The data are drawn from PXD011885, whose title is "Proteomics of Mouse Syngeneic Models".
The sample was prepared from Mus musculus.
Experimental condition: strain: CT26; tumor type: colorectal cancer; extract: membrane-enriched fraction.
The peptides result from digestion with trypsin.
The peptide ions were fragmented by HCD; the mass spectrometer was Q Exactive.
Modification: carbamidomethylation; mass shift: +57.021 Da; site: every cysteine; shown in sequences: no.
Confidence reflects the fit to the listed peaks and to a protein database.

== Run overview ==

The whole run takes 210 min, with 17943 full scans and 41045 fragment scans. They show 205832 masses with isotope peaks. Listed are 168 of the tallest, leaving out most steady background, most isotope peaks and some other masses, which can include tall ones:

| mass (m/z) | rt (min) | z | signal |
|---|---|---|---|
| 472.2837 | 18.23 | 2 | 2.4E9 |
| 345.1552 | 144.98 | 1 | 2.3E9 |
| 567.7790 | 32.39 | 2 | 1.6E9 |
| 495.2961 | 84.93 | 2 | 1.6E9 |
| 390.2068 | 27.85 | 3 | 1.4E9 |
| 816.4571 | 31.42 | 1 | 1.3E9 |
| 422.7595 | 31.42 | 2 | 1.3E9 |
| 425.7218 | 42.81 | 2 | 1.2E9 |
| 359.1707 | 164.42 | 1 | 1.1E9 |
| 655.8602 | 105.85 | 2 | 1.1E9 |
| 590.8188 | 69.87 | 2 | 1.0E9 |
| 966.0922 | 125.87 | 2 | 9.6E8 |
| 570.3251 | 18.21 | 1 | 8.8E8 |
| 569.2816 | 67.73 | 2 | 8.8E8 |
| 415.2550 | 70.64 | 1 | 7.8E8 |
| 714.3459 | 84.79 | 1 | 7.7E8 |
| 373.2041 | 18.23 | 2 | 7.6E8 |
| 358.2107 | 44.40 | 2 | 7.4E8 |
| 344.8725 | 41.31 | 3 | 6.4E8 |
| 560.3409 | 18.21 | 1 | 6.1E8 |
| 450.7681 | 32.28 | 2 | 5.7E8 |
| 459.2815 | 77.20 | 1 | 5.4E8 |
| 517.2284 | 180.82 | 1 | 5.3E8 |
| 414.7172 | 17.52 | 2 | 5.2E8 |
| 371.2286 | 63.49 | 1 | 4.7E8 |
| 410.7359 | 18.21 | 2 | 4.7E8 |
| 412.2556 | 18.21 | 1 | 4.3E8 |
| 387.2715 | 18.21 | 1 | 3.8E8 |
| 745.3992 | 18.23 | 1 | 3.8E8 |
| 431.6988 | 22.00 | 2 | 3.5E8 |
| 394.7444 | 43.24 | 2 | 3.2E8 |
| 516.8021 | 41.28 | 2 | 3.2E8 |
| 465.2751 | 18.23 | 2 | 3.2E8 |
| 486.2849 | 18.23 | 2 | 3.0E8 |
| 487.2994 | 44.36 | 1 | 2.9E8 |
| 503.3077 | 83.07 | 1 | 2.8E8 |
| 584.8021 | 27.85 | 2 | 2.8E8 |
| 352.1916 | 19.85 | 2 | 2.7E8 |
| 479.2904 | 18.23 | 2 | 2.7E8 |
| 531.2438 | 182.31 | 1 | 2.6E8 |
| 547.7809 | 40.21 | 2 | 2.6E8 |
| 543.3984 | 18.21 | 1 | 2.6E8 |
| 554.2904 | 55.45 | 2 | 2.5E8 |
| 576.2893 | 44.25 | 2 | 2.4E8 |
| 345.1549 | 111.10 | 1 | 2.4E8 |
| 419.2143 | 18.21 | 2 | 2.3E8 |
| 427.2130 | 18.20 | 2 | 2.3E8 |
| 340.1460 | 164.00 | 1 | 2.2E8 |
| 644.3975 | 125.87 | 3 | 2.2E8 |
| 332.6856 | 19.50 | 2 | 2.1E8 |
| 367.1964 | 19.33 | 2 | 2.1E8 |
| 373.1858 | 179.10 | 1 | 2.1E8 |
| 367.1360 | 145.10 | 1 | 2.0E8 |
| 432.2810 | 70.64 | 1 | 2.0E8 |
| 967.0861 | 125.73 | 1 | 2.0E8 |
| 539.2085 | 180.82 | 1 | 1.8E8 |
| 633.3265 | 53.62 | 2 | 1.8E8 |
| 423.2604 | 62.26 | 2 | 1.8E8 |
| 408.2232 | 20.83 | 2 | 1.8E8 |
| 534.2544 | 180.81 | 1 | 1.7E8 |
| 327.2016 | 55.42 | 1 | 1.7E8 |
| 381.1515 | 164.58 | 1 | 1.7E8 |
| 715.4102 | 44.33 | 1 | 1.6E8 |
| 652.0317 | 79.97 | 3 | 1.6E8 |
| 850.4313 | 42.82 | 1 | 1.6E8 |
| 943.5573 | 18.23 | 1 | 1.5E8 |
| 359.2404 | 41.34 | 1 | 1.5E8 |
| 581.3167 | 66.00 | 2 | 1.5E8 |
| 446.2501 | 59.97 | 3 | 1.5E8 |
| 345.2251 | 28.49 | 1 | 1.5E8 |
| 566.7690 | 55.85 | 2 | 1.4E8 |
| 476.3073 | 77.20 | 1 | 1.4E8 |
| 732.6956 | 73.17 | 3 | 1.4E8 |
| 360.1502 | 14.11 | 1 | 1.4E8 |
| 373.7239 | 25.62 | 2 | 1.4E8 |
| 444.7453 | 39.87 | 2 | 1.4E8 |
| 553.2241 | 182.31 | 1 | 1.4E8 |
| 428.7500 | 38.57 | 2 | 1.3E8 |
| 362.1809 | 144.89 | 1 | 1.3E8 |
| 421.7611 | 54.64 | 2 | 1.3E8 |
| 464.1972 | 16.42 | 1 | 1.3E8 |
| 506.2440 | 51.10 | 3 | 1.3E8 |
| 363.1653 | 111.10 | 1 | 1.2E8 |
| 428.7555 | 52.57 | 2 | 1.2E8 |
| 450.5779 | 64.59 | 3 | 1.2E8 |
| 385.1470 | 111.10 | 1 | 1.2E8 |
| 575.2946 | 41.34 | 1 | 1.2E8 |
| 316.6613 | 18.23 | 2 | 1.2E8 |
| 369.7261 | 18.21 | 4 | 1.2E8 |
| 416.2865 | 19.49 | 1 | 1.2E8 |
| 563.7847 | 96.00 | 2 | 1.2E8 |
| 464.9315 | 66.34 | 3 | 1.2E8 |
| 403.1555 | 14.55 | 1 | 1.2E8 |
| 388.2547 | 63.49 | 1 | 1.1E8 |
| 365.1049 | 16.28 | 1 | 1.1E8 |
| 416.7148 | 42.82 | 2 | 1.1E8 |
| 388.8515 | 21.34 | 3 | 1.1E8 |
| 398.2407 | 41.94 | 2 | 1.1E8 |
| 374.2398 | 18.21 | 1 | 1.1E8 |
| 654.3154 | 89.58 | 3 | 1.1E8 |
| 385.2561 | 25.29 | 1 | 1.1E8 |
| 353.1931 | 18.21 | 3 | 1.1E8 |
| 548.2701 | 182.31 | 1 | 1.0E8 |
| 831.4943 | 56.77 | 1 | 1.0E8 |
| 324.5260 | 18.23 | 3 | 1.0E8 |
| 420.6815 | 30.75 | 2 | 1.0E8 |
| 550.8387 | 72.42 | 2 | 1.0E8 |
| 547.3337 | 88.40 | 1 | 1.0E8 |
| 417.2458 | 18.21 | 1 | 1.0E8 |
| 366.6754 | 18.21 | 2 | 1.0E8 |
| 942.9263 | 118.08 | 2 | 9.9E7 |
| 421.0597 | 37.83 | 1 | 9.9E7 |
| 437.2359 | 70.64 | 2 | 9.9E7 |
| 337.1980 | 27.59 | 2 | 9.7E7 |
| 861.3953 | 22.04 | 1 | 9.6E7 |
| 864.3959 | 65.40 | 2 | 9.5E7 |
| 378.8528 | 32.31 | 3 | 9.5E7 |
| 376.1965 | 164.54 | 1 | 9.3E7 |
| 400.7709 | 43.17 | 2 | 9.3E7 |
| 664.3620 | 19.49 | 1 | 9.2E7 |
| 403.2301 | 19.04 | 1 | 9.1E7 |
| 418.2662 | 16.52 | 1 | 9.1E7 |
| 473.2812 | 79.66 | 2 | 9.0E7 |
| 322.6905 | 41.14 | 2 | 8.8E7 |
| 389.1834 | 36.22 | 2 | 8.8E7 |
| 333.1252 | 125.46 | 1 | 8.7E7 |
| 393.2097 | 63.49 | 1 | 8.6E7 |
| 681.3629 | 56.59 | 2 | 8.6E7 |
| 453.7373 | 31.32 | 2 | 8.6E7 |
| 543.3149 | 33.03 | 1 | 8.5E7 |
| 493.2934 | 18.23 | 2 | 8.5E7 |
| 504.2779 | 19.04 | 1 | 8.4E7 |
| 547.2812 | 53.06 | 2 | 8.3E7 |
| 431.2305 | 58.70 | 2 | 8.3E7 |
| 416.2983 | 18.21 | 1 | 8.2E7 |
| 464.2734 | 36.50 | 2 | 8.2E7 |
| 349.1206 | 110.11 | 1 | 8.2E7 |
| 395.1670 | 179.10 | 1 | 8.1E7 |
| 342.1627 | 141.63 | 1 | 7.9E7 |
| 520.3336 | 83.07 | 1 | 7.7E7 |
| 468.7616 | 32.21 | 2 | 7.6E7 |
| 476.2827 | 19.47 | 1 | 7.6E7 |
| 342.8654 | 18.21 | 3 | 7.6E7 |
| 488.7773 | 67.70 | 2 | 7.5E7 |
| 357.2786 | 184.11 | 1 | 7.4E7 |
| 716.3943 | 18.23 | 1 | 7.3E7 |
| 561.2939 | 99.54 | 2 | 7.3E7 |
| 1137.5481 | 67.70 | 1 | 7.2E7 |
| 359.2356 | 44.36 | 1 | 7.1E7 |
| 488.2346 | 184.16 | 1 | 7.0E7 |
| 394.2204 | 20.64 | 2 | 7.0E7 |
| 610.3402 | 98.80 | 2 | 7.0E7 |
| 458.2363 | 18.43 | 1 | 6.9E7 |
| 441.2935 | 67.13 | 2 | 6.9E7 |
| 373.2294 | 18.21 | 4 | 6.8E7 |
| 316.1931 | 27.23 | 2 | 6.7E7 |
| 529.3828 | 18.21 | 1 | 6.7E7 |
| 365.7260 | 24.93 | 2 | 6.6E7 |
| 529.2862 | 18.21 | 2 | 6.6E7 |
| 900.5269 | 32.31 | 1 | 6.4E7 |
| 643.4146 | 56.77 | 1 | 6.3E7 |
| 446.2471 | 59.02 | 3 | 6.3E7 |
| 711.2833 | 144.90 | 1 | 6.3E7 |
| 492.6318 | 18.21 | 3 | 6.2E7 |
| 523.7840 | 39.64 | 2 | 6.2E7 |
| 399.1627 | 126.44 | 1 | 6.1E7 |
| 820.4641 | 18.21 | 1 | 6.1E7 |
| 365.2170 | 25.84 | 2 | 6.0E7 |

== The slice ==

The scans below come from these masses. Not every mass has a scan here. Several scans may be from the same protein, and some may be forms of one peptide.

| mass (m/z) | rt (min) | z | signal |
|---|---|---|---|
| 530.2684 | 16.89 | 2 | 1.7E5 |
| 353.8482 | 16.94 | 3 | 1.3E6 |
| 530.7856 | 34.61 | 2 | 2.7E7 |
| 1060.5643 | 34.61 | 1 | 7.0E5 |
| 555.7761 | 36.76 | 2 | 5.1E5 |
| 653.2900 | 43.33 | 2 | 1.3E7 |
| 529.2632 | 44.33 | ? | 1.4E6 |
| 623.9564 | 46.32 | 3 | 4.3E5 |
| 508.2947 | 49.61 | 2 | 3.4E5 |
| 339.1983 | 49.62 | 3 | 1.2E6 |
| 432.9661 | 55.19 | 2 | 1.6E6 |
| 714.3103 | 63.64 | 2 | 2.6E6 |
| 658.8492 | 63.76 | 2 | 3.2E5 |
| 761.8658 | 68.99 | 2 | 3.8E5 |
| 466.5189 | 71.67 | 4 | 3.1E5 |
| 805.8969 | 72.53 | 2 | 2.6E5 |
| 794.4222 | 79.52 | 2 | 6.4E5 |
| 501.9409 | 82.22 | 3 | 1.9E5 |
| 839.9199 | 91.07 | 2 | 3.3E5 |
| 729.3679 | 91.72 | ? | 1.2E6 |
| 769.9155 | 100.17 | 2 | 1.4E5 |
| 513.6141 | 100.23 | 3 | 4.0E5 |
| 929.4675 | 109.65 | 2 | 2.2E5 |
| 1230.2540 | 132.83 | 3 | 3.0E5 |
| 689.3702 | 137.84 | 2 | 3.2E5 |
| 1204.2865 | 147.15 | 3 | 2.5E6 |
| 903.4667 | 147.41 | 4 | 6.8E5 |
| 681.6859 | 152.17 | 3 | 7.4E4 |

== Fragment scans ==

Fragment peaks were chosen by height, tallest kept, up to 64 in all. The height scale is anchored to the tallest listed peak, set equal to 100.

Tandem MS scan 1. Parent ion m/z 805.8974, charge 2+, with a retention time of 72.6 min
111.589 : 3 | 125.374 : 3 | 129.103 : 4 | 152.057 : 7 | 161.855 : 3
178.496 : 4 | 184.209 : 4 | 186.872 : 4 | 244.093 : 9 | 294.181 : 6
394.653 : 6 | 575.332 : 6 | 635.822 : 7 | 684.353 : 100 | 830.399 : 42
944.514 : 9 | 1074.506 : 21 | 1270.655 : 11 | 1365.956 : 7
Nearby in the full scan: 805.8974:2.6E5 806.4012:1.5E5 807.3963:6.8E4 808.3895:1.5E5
Peptide: ENPPVMLPAQETER
Est. probability: 0.90
Peak assignments:
- b2, 244.09
- internal PPV, 294.18
- y11^2, 635.82
- y12^2, 684.35
- y7, 830.40
- y9, 1074.51
- y11, 1270.66

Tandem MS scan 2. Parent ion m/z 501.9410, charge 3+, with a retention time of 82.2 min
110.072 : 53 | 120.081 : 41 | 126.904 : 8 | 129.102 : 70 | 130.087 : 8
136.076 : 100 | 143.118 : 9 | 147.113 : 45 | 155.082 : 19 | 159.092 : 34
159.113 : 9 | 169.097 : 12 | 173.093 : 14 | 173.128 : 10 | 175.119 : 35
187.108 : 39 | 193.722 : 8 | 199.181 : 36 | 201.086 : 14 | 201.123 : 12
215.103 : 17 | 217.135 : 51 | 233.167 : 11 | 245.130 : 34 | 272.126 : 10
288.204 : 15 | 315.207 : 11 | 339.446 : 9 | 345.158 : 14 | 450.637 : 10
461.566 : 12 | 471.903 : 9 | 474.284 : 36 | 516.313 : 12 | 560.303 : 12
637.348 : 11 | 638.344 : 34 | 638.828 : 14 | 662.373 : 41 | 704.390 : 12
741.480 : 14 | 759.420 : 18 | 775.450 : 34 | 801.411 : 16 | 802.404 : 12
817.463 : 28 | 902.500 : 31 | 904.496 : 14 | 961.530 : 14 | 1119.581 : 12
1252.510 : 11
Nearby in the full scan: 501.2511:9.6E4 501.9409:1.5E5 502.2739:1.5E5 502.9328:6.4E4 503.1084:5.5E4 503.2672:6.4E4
Peptide: VDGISAWIHAAHVK
Est. probability: 0.99
Peak assignments:
- immonium H, 110.07
- y1-H2O, 129.10
- y1-NH3, 130.09
- y1, 147.11
- immonium W, 159.09
- a2, 187.11
- b2, 215.10
- b3, 272.13
- internal SAW, 345.16
- y10^2, 560.30
- y6, 662.37
- y7, 775.45
- y8, 961.53

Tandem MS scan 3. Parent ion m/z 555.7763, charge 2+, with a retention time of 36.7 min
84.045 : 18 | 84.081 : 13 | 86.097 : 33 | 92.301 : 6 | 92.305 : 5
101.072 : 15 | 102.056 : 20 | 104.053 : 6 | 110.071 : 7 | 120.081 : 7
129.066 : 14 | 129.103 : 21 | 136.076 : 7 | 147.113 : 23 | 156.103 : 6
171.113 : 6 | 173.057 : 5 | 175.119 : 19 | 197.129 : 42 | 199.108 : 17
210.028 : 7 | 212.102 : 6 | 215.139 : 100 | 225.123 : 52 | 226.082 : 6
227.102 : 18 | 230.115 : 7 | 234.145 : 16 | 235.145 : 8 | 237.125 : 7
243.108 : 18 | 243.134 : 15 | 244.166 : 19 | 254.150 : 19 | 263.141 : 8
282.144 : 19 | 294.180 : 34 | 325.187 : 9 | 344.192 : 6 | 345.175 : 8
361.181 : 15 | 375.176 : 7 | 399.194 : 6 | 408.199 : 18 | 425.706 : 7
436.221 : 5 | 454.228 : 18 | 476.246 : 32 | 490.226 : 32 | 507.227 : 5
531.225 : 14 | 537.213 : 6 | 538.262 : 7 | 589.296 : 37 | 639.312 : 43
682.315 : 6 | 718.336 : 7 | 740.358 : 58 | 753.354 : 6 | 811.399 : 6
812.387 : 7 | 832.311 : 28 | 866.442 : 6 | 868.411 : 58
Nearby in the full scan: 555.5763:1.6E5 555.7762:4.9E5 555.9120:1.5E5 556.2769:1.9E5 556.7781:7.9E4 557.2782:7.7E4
Peptide: ELGATYNQSK
Est. probability: 0.99
Peak assignments:
- immonium E-H2O, 84.05
- immonium K-NH3, 84.08
- immonium L/I, 86.10
- immonium Q, 101.07
- a1, 102.06
- internal GA, 129.07
- y1-H2O, 129.10
- immonium Y, 136.08
- y1, 147.11
- internal LG, 171.11
- internal GAT-H2O, 212.10
- a2, 215.14
- b2-H2O, 225.12
- internal GAT, 230.12
- y2, 234.15
- internal NQ, 243.11
- b2, 243.13
- b3-H2O, 282.14
- y3-H2O, 344.19
- y3-NH3, 345.18
- y8-H2O^2, 425.71
- b5-H2O, 454.23
- y4, 476.25
- y5, 639.31
- y6, 740.36
- y7, 811.40
- y8, 868.41

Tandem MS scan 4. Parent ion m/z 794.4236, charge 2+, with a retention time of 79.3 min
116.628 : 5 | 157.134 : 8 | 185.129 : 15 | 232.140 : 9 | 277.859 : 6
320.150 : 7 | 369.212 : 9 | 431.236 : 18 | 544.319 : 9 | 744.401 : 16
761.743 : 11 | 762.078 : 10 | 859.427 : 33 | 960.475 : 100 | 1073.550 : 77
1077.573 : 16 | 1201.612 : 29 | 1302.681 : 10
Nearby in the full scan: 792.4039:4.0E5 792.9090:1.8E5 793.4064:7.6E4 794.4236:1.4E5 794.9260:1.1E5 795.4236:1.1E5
Peptide: ALTTQLTDAELAQGR
Est. probability: 0.99
Peak assignments:
- a2, 157.13
- b2, 185.13
- y2, 232.14
- b4-H2O, 369.21
- y4, 431.24
- y5, 544.32
- y7, 744.40
- y8, 859.43
- y9, 960.48
- y10, 1073.55
- y11, 1201.61

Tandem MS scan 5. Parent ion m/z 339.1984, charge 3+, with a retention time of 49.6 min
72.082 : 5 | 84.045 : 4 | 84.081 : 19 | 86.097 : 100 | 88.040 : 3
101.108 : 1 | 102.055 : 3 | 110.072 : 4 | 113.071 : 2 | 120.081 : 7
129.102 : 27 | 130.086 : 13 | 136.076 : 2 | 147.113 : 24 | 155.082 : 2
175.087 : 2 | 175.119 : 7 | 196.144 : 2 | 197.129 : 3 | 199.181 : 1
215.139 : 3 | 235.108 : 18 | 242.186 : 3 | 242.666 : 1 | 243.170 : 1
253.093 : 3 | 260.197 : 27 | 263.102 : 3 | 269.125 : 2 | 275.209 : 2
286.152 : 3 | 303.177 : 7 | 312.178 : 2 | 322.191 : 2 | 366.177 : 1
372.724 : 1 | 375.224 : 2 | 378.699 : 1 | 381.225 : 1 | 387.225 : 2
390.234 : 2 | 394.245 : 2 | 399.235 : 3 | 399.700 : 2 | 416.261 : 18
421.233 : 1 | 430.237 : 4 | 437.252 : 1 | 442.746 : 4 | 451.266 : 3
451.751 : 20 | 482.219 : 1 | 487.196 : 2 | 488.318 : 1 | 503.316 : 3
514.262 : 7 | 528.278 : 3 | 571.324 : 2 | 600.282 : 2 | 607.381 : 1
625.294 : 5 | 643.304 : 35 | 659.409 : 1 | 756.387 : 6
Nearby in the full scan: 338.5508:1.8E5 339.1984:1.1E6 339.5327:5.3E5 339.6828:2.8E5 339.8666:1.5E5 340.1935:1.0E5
Peptide: LERLEDLK
Est. probability: 0.99
Peak assignments:
- immonium E-H2O, 84.05
- immonium K-NH3, 84.08
- immonium L/I, 86.10
- immonium D, 88.04
- immonium K, 101.11
- immonium E, 102.06
- y1-H2O, 129.10
- y1-NH3, 130.09
- y1, 147.11
- a2, 215.14
- y2-H2O, 242.19
- y2-NH3, 243.17
- y2, 260.20
- internal ER, 286.15
- b5-H2O^2, 312.18
- y3, 375.22
- b6^2, 378.70
- b3-H2O, 381.23
- y6^2, 387.23
- b3, 399.24
- y7-H2O^2, 442.75
- y7^2, 451.75
- internal RLED, 514.26
- internal ERLE, 528.28
- b6, 756.39

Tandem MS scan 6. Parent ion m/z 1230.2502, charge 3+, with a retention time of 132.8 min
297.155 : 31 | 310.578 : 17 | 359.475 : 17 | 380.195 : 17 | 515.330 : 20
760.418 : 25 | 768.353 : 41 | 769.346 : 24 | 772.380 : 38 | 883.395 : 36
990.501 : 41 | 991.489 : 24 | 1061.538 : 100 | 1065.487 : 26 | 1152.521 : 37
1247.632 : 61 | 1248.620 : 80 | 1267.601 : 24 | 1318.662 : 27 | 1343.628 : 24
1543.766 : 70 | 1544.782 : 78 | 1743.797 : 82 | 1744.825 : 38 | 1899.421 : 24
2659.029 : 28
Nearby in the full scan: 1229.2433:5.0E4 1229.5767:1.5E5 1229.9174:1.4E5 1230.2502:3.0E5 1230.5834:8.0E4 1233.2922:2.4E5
Peptide: LHETSAEPEASPGSTWLSDFPQAWAETGGMGLAVR via the M+3 peak
Est. probability: 0.90
Peak assignments:
- internal PQA, 297.16
- b3, 380.20
- y5, 515.33
- y8, 760.42
- b7, 768.35
- y15^2, 772.38
- y10, 990.50
- y11, 1061.54
- b10, 1065.49
- b11, 1152.52
- y12, 1247.63
- y24^2, 1267.60
- y13, 1318.66
- y15, 1543.77
- y15 13C, 1544.78

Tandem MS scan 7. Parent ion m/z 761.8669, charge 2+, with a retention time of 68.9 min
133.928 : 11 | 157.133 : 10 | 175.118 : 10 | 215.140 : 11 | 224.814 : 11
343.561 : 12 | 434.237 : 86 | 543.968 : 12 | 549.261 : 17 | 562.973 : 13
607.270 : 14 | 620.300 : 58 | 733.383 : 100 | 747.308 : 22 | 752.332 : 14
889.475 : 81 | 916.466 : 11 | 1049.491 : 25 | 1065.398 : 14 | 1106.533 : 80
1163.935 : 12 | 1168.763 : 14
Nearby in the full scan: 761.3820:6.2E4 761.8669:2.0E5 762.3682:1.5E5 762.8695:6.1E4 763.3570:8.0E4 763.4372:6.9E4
Peptide: SDLTGCGVLADGTTR
Est. probability: 0.99
Peak assignments:
- y1, 175.12
- internal LT, 215.14
- y4, 434.24
- y5, 549.26
- y6, 620.30
- y7, 733.38
- y9, 889.48
- y10, 1049.49
- y11, 1106.53

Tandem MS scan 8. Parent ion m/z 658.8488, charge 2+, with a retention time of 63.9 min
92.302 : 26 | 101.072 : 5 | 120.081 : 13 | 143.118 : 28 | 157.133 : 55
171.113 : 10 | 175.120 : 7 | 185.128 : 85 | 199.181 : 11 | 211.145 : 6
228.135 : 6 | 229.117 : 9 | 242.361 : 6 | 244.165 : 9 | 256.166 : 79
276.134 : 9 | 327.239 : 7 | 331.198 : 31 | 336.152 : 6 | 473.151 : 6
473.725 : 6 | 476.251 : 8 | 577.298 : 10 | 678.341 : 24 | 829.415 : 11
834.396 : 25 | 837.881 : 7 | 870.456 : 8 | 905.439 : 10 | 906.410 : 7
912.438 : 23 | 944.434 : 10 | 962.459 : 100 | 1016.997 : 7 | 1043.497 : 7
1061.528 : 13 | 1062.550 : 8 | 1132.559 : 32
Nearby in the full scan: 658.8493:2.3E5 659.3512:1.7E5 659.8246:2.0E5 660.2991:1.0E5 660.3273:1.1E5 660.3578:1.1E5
Peptide: ALAVGATECISPK
Est. probability: 0.99
Peak assignments:
- internal AV-CO, 143.12
- a2, 157.13
- internal AV, 171.11
- b2, 185.13
- internal AVG, 228.14
- y2, 244.17
- b3, 256.17
- y3, 331.20
- y7, 834.40
- y8, 905.44
- y9, 962.46
- y10, 1061.53
- y11, 1132.56

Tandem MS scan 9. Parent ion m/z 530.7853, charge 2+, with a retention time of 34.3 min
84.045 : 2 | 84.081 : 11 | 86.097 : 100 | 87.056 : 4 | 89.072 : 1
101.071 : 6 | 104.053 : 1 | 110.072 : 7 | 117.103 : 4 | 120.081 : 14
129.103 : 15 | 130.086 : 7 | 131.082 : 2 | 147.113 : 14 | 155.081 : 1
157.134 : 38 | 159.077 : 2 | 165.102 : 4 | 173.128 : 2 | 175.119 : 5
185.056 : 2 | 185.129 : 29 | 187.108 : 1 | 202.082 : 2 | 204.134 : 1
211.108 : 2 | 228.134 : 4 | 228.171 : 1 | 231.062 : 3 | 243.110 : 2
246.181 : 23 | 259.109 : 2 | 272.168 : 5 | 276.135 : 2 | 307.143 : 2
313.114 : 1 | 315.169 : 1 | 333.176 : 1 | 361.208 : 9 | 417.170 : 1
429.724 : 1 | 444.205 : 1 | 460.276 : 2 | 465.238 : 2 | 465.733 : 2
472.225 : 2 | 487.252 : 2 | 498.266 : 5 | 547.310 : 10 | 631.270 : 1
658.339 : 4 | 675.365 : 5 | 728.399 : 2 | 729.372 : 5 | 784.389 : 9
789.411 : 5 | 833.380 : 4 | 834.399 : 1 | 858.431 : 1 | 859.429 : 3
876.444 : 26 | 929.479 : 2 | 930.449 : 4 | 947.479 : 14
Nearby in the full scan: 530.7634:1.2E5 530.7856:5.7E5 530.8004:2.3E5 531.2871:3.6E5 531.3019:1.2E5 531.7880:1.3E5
Peptide: IASNQSVDVK
Est. probability: 0.99
Peak assignments:
- immonium Q-NH3, 84.05
- immonium K-NH3, 84.08
- immonium L/I, 86.10
- immonium N, 87.06
- immonium Q, 101.07
- y1-H2O, 129.10
- y1-NH3, 130.09
- internal AS-CO, 131.08
- y1, 147.11
- a2, 157.13
- internal AS, 159.08
- b2, 185.13
- internal SV, 187.11
- internal SN, 202.08
- y2-H2O, 228.17
- internal NQ, 243.11
- y2, 246.18
- internal QSV, 315.17
- y3, 361.21
- internal SNQS, 417.17
- y8-H2O^2, 429.72
- y4, 460.28
- y9-H2O^2, 465.24
- y9-NH3^2, 465.73
- y5, 547.31
- y6-NH3, 658.34
- y6, 675.37
- y7, 789.41
- y8-H2O, 858.43
- y8, 876.44
- y9-NH3, 930.45
- y9, 947.48

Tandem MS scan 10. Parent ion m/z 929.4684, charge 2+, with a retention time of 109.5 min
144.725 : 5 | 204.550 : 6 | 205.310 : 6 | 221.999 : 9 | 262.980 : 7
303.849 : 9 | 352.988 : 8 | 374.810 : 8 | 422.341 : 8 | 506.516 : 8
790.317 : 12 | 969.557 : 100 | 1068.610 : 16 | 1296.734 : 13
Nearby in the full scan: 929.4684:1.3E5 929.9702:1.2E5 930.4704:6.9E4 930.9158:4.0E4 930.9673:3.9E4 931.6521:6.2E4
Peptide: EDTSEEVVPVLVNNWK
Est. probability: 0.60
Peak assignments:
- b7, 790.32
- y8, 969.56
- y9, 1068.61
- y11, 1296.73

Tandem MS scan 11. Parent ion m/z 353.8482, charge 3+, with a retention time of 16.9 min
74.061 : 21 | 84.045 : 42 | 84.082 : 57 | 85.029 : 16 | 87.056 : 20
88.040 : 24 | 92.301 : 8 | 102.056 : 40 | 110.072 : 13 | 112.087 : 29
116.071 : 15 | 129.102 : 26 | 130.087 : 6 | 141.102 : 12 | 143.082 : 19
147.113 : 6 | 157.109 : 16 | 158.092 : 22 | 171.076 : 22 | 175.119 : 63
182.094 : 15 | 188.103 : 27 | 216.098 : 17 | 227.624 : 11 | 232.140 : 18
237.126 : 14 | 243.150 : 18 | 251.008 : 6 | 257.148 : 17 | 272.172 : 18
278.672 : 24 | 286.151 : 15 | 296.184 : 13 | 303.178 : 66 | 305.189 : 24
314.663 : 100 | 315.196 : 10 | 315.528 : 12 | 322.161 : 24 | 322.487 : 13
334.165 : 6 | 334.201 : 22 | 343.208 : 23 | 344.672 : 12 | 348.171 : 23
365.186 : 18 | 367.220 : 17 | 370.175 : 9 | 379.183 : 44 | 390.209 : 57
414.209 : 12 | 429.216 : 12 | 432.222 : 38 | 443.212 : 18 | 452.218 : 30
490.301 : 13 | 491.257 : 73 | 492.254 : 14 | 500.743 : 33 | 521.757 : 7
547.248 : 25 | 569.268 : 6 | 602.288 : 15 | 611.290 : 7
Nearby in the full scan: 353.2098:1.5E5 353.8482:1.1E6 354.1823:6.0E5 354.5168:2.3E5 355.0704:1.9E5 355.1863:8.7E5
Peptide: RRAEDEQR
Est. probability: 0.99
Peak assignments:
- immonium E-H2O, 84.05
- immonium D, 88.04
- immonium E, 102.06
- immonium R-NH3, 112.09
- b2^2, 157.11
- y1-NH3, 158.09
- y1, 175.12
- b4^2, 257.15
- y2-NH3, 286.15
- b2-NH3, 296.18
- y2, 303.18
- b5^2, 314.66
- prec-NH3^3, 348.17
- b3-NH3, 367.22
- b6-H2O^2, 370.18
- b6^2, 379.18
- y3-H2O, 414.21
- y3, 432.22
- b7^2, 443.21
- y7^2, 452.22
- y4, 547.25
- b5-NH3, 611.29

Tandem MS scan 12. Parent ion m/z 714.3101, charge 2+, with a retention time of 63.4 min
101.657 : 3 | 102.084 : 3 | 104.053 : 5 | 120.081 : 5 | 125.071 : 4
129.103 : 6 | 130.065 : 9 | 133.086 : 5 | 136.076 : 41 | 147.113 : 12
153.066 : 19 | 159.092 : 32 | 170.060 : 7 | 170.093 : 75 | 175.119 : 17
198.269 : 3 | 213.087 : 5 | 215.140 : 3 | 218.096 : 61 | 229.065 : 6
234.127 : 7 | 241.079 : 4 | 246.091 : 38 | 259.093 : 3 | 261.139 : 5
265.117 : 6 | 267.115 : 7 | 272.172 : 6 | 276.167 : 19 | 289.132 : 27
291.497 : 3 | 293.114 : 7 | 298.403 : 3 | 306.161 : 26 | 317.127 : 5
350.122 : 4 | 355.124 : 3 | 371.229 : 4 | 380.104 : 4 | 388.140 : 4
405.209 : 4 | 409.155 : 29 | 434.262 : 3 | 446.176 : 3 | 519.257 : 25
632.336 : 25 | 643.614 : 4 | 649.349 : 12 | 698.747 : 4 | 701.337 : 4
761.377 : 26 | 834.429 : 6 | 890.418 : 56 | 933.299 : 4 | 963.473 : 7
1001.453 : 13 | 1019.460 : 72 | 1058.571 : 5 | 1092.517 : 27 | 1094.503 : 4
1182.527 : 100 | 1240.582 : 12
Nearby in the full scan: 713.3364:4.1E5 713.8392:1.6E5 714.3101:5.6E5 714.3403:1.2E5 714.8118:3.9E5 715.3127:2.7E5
Peptide: NMYEEEINETR
Est. probability: 0.99
Peak assignments:
- immonium M, 104.05
- immonium Y, 136.08
- y1, 175.12
- a2, 218.10
- b2-NH3, 229.07
- internal EE-H2O, 241.08
- b2, 246.09
- internal EE, 259.09
- internal YE-CO, 265.12
- y2, 276.17
- internal YE, 293.11
- y3, 405.21
- b3, 409.16
- y4, 519.26
- y5, 632.34
- y6, 761.38
- y7, 890.42
- y8-H2O, 1001.45
- y8, 1019.46
- y9, 1182.53
Probably co-isolated: WFEENASQSTVK [z=2] - y1 147.11, y4 434.26, y6 649.35, y8 834.43, y9 963.47, y10 1092.52

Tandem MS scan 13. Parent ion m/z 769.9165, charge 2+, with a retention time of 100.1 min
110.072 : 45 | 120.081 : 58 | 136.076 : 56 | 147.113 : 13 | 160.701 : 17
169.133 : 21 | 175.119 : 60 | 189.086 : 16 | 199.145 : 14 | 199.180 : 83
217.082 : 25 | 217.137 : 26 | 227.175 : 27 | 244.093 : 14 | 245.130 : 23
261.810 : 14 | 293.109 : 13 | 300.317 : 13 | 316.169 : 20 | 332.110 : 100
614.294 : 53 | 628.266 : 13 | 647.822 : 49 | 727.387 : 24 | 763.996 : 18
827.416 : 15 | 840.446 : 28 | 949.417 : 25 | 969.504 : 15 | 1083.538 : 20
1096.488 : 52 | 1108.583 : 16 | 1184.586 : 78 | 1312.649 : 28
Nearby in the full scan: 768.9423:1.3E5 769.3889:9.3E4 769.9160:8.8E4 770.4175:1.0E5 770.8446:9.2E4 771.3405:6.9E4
Peptide: IIQTNELLFYER
Est. probability: 0.99
Peak assignments:
- immonium F, 120.08
- immonium Y, 136.08
- y1, 175.12
- a2, 199.18
- b2, 227.18
- internal NE, 244.09
- y4, 614.29
- y10-H2O^2, 647.82
- y5, 727.39
- y6, 840.45
- y7, 969.50
- y8, 1083.54
- y9, 1184.59
- y10, 1312.65

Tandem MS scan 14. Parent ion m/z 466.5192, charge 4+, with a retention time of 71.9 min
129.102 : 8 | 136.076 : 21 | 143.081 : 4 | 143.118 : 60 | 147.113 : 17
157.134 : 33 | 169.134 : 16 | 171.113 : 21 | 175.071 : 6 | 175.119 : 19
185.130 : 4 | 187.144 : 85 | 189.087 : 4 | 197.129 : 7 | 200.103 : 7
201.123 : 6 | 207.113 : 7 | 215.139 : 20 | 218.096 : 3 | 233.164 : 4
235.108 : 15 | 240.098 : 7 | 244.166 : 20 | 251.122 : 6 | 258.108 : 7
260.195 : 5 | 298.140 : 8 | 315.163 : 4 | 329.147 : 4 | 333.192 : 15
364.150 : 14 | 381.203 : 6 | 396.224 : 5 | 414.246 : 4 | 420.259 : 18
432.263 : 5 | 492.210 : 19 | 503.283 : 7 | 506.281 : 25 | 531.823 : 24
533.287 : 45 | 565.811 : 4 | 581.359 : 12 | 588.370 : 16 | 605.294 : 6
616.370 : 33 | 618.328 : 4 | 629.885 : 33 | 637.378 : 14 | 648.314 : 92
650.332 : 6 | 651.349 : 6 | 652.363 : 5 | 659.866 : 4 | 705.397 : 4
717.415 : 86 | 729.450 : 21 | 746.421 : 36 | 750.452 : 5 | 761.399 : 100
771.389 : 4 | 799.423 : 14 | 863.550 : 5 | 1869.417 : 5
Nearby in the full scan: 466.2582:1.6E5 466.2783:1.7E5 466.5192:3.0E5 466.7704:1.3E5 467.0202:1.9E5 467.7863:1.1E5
Peptide: YAEQLPVAQIIHQKPK
Est. probability: 0.99
Peak assignments:
- y1-H2O, 129.10
- immonium Y, 136.08
- y1, 147.11
- a2, 207.11
- b2, 235.11
- y2, 244.17
- internal AEQ, 329.15
- b3, 364.15
- internal PVAQ, 396.22
- y11^3, 420.26
- b4, 492.21
- y9^2, 531.82
- y10^2, 581.36
- b5, 605.29
- y11^2, 629.89
- y5, 637.38
- y7, 863.55

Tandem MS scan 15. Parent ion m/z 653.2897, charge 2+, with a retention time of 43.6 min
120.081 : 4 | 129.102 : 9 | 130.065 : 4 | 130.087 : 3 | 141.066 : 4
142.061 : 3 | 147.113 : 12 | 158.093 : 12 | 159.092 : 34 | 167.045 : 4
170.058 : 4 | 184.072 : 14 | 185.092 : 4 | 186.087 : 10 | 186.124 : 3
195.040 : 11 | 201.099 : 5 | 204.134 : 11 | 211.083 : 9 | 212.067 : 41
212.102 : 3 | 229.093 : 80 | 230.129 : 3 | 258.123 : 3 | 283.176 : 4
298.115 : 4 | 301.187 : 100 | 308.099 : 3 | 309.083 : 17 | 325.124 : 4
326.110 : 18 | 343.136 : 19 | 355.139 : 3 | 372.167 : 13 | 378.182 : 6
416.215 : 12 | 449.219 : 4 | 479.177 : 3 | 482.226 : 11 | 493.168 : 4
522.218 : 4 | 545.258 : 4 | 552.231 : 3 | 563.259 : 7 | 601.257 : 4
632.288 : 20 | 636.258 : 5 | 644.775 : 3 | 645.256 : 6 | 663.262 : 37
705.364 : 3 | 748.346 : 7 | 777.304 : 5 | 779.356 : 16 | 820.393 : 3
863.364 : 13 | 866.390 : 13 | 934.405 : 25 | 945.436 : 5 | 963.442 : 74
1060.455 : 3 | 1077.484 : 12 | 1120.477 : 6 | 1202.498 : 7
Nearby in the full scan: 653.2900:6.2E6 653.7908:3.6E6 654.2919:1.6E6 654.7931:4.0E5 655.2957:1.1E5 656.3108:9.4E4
Peptide: NNNPSFSEDPGK
Est. probability: 0.99
Peak assignments:
- immonium F, 120.08
- y1-H2O, 129.10
- y1-NH3, 130.09
- y1, 147.11
- internal PS, 185.09
- y2-H2O, 186.12
- a2, 201.10
- y2, 204.13
- b2-H2O, 211.08
- b2-NH3, 212.07
- internal NP, 212.10
- b2, 229.09
- y3-H2O, 283.18
- y3, 301.19
- b3-H2O, 325.12
- b3-NH3, 326.11
- b3, 343.14
- y4, 416.22
- internal FSED, 479.18
- y9^2, 482.23
- y5, 545.26
- y6, 632.29
- prec-NH3^2, 644.78
- internal PSFSED, 663.26
- y7, 779.36
- y8, 866.39
- y9-H2O, 945.44
- y9, 963.44
- y10-NH3, 1060.46
- y10, 1077.48

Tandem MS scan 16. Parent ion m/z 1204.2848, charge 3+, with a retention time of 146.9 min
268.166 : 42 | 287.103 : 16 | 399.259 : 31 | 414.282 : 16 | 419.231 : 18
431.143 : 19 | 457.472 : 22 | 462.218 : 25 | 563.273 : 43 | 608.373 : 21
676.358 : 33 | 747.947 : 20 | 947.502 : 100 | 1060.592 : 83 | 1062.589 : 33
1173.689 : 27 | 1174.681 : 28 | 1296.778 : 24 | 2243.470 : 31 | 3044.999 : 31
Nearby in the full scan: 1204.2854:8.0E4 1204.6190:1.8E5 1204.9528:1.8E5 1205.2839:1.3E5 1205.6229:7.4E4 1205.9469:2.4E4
Peptide: LTALIESVLTTHQPTWDDCQQLLGTLLTGEEK
Est. probability: 0.60
Peak assignments:
- b3-H2O, 268.17
- b4, 399.26
- y4, 462.22
- y5, 563.27
- y6, 676.36
- y9, 947.50
- y10, 1060.59
- y11, 1173.69

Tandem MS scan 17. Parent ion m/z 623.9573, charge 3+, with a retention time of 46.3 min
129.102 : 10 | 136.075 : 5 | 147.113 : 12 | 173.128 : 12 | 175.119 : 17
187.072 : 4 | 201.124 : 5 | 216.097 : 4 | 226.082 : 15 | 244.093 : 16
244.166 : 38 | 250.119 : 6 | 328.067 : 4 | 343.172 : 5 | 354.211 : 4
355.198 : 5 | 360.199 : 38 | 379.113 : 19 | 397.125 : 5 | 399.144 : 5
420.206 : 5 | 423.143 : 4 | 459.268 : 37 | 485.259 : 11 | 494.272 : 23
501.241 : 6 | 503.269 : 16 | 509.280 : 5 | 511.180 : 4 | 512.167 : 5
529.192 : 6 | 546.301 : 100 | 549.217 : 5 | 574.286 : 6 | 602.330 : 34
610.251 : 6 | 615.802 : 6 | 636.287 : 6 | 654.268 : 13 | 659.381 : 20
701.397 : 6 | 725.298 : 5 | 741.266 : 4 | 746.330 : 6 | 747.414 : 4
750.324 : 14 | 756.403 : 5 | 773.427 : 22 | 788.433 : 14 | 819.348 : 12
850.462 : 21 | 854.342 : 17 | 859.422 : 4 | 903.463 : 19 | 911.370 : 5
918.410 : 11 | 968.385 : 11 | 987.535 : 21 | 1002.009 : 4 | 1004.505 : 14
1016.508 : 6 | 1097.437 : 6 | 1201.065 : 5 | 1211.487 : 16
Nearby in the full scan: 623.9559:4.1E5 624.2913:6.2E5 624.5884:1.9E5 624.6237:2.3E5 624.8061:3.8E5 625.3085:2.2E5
Peptide: LNHECAEGGENLSVGQR
Est. probability: 0.99
Peak assignments:
- internal LS-CO, 173.13
- y1, 175.12
- internal EG, 187.07
- internal LS, 201.12
- internal EN-CO, 216.10
- internal EN-H2O, 226.08
- internal EN, 244.09
- y3-NH3, 343.17
- y3, 360.20
- y4, 459.27
- y5, 546.30
- b10^2, 549.22
- b5, 654.27
- y6, 659.38
- b6, 725.30
- y7-NH3, 756.40
- y7, 773.43
- b7, 854.34
- b8, 911.37
- b9, 968.39
- y10, 1016.51
- b10, 1097.44
- b11, 1211.49

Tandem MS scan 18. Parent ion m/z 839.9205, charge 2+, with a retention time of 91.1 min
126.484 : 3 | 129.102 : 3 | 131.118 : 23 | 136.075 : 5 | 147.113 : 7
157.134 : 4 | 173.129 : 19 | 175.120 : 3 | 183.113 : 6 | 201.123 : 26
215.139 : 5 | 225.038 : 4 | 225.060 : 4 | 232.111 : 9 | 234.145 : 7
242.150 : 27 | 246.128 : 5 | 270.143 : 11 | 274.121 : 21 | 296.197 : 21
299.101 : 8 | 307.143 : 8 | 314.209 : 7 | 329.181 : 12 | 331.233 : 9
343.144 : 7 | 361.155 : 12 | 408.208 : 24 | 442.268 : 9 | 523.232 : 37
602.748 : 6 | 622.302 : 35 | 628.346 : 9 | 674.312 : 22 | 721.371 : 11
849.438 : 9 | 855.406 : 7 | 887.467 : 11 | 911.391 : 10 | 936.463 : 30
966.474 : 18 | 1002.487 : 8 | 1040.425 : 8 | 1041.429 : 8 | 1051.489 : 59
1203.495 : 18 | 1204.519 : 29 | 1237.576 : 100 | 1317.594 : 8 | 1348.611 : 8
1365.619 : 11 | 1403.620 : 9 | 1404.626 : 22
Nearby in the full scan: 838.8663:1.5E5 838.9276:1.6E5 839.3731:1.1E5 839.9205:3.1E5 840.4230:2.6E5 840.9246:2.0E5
Peptide: ISLQWDSQVVDSSSK
Est. probability: 0.99
Peak assignments:
- y1-H2O, 129.10
- y1, 147.11
- a2, 173.13
- b2-H2O, 183.11
- b2, 201.12
- y2, 234.15
- internal LQ, 242.15
- b3-H2O, 296.20
- b3, 314.21
- internal SLQ, 329.18
- y4, 408.21
- b4, 442.27
- y5, 523.23
- y6, 622.30
- b5, 628.35
- y12-H2O^2, 674.31
- y7, 721.37
- y8, 849.44
- y9, 936.46
- y10, 1051.49
- y11, 1237.58
- y12-NH3, 1348.61
- y12, 1365.62

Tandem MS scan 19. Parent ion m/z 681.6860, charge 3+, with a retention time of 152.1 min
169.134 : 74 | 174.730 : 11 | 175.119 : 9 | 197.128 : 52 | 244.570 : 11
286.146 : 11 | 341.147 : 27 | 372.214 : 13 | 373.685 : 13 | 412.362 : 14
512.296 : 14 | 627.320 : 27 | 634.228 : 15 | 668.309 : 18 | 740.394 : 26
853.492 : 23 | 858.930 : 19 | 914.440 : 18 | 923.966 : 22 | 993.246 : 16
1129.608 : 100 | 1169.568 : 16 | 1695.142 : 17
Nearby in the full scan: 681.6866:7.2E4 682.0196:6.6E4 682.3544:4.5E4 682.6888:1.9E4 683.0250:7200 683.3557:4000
Peptide: PVMPDQFVFELLDSLHR
Est. probability: 0.99
Peak assignments:
- a2, 169.13
- y1, 175.12
- b2, 197.13
- internal PDQ, 341.15
- y4, 512.30
- y5, 627.32
- b6, 668.31
- y7, 853.49
- b8, 914.44
- y15^2, 923.97
- y9, 1129.61

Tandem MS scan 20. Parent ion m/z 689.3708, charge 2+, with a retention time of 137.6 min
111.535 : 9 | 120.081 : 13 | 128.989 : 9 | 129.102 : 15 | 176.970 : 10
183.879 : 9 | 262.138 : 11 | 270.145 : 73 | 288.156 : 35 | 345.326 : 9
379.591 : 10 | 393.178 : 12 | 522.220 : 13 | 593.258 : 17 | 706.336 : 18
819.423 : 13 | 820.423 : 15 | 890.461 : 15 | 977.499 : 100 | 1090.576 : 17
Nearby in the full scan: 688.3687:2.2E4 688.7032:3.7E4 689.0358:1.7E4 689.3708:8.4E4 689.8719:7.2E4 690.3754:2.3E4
Peptide: SSLLSALLAEMDK
Est. probability: 0.99
Peak assignments:
- y1-H2O, 129.10
- y2, 262.14
- b3-H2O, 270.15
- b3, 288.16
- y3, 393.18
- y4, 522.22
- y5, 593.26
- y6, 706.34
- y7, 819.42
- y8, 890.46
- y9, 977.50
- y10, 1090.58

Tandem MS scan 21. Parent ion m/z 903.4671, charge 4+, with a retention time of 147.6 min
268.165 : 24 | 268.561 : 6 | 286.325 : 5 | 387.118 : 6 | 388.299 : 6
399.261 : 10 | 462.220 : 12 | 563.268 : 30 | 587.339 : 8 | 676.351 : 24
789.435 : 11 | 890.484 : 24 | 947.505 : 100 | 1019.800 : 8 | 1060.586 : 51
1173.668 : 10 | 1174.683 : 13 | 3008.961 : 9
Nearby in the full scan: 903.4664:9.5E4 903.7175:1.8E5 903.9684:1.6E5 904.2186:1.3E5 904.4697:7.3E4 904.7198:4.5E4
Peptide: LTALIESVLTTHQPTWDDCQQLLGTLLTGEEK
Est. probability: 0.90
Peak assignments:
- b3-H2O, 268.17
- b4, 399.26
- y4, 462.22
- y5, 563.27
- y11^2, 587.34
- y6, 676.35
- y7, 789.44
- y8, 890.48
- y9, 947.51
- y10, 1060.59
- y11, 1173.67

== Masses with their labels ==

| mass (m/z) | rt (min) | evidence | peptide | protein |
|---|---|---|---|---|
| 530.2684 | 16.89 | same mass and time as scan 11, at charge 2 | RRAEDEQR | a variant or close relative of Gag-Pol polyprotein (A0A240FAT1) |
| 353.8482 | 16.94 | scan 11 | RRAEDEQR | a variant or close relative of Gag-Pol polyprotein (A0A240FAT1) |
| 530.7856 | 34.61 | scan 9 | IASNQSVDVK | Gag-Pol polyprotein (A0A240FAT1) |
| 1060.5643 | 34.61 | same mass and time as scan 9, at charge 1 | IASNQSVDVK | Gag-Pol polyprotein (A0A240FAT1) |
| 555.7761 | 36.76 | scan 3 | ELGATYNQSK | Gag-Pol polyprotein (A0A240FAT1) |
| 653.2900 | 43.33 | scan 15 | NNNPSFSEDPGK | Gag-Pol polyprotein (A0A240FAT1) |
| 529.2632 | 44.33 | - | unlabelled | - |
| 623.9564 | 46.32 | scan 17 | LNHECAEGGENLSVGQR | Abcc1 |
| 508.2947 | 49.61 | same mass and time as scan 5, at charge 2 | LERLEDLK | Gag-Pol polyprotein (A0A240FAT1) |
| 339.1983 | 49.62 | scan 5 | LERLEDLK | Gag-Pol polyprotein (A0A240FAT1) |
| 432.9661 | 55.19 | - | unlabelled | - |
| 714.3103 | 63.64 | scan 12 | NMYEEEINETR | Lmnb1 |
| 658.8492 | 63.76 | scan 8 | ALAVGATECISPK | Adh7 |
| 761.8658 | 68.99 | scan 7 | SDLTGCGVLADGTTR | a variant or close relative of Adh7 |
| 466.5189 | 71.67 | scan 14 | YAEQLPVAQIIHQKPK | Pigk |
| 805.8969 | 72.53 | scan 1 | ENPPVMLPAQETER | Ric8a |
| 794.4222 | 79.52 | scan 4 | ALTTQLTDAELAQGR | Me2 |
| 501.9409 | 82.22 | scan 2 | VDGISAWIHAAHVK | Gag-Pol polyprotein (A0A240FAT1) |
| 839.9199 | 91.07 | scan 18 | ISLQWDSQVVDSSSK | Pigk |
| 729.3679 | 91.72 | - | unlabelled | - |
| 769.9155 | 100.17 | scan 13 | IIQTNELLFYER | Shcbp1 |
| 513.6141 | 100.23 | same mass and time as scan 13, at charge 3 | IIQTNELLFYER | Shcbp1 |
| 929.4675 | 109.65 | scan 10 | EDTSEEVVPVLVNNWK (uncertain) | Abcc1, if the peptide is right |
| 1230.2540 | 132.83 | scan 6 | LHETSAEPEASPGSTWLSDFPQAWAETGGMGLAVR via the M+3 peak | Gag-Pol polyprotein (A0A240FAT1) |
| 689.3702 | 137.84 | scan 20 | SSLLSALLAEMDK | Abcc1 |
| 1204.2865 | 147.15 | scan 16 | LTALIESVLTTHQPTWDDCQQLLGTLLTGEEK (uncertain) | Gag-Pol polyprotein (A0A240FAT1), if the peptide is right |
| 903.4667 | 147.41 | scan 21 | LTALIESVLTTHQPTWDDCQQLLGTLLTGEEK | Gag-Pol polyprotein (A0A240FAT1) |
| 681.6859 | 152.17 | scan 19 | PVMPDQFVFELLDSLHR | Gag-Pol polyprotein (A0A240FAT1) |

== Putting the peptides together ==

- Scans 2, 3, 5, 6, 9, 11, 15, 19 and 21: 9 peptides of Gag-Pol polyprotein (A0A240FAT1) or of its close relatives. Scan 16 may belong here too.
- Scans 7 and 8: 2 peptides of All-trans-retinol dehydrogenase [NAD(+)] ADH7 (Adh7, Q64437) or of its close relatives.
- Scans 14 and 18: 2 peptides of GPI-anchor transamidase (Pigk, Q9CXY9). These scans cover residues 317-331 and 345-360 of its 395 residues.
- Scans 17 and 20: 2 peptides of Multidrug resistance-associated protein 1 (Abcc1, O35379). These scans cover residues 685-697 and 1416-1432 of its 1528 residues. Scan 10 may belong here too.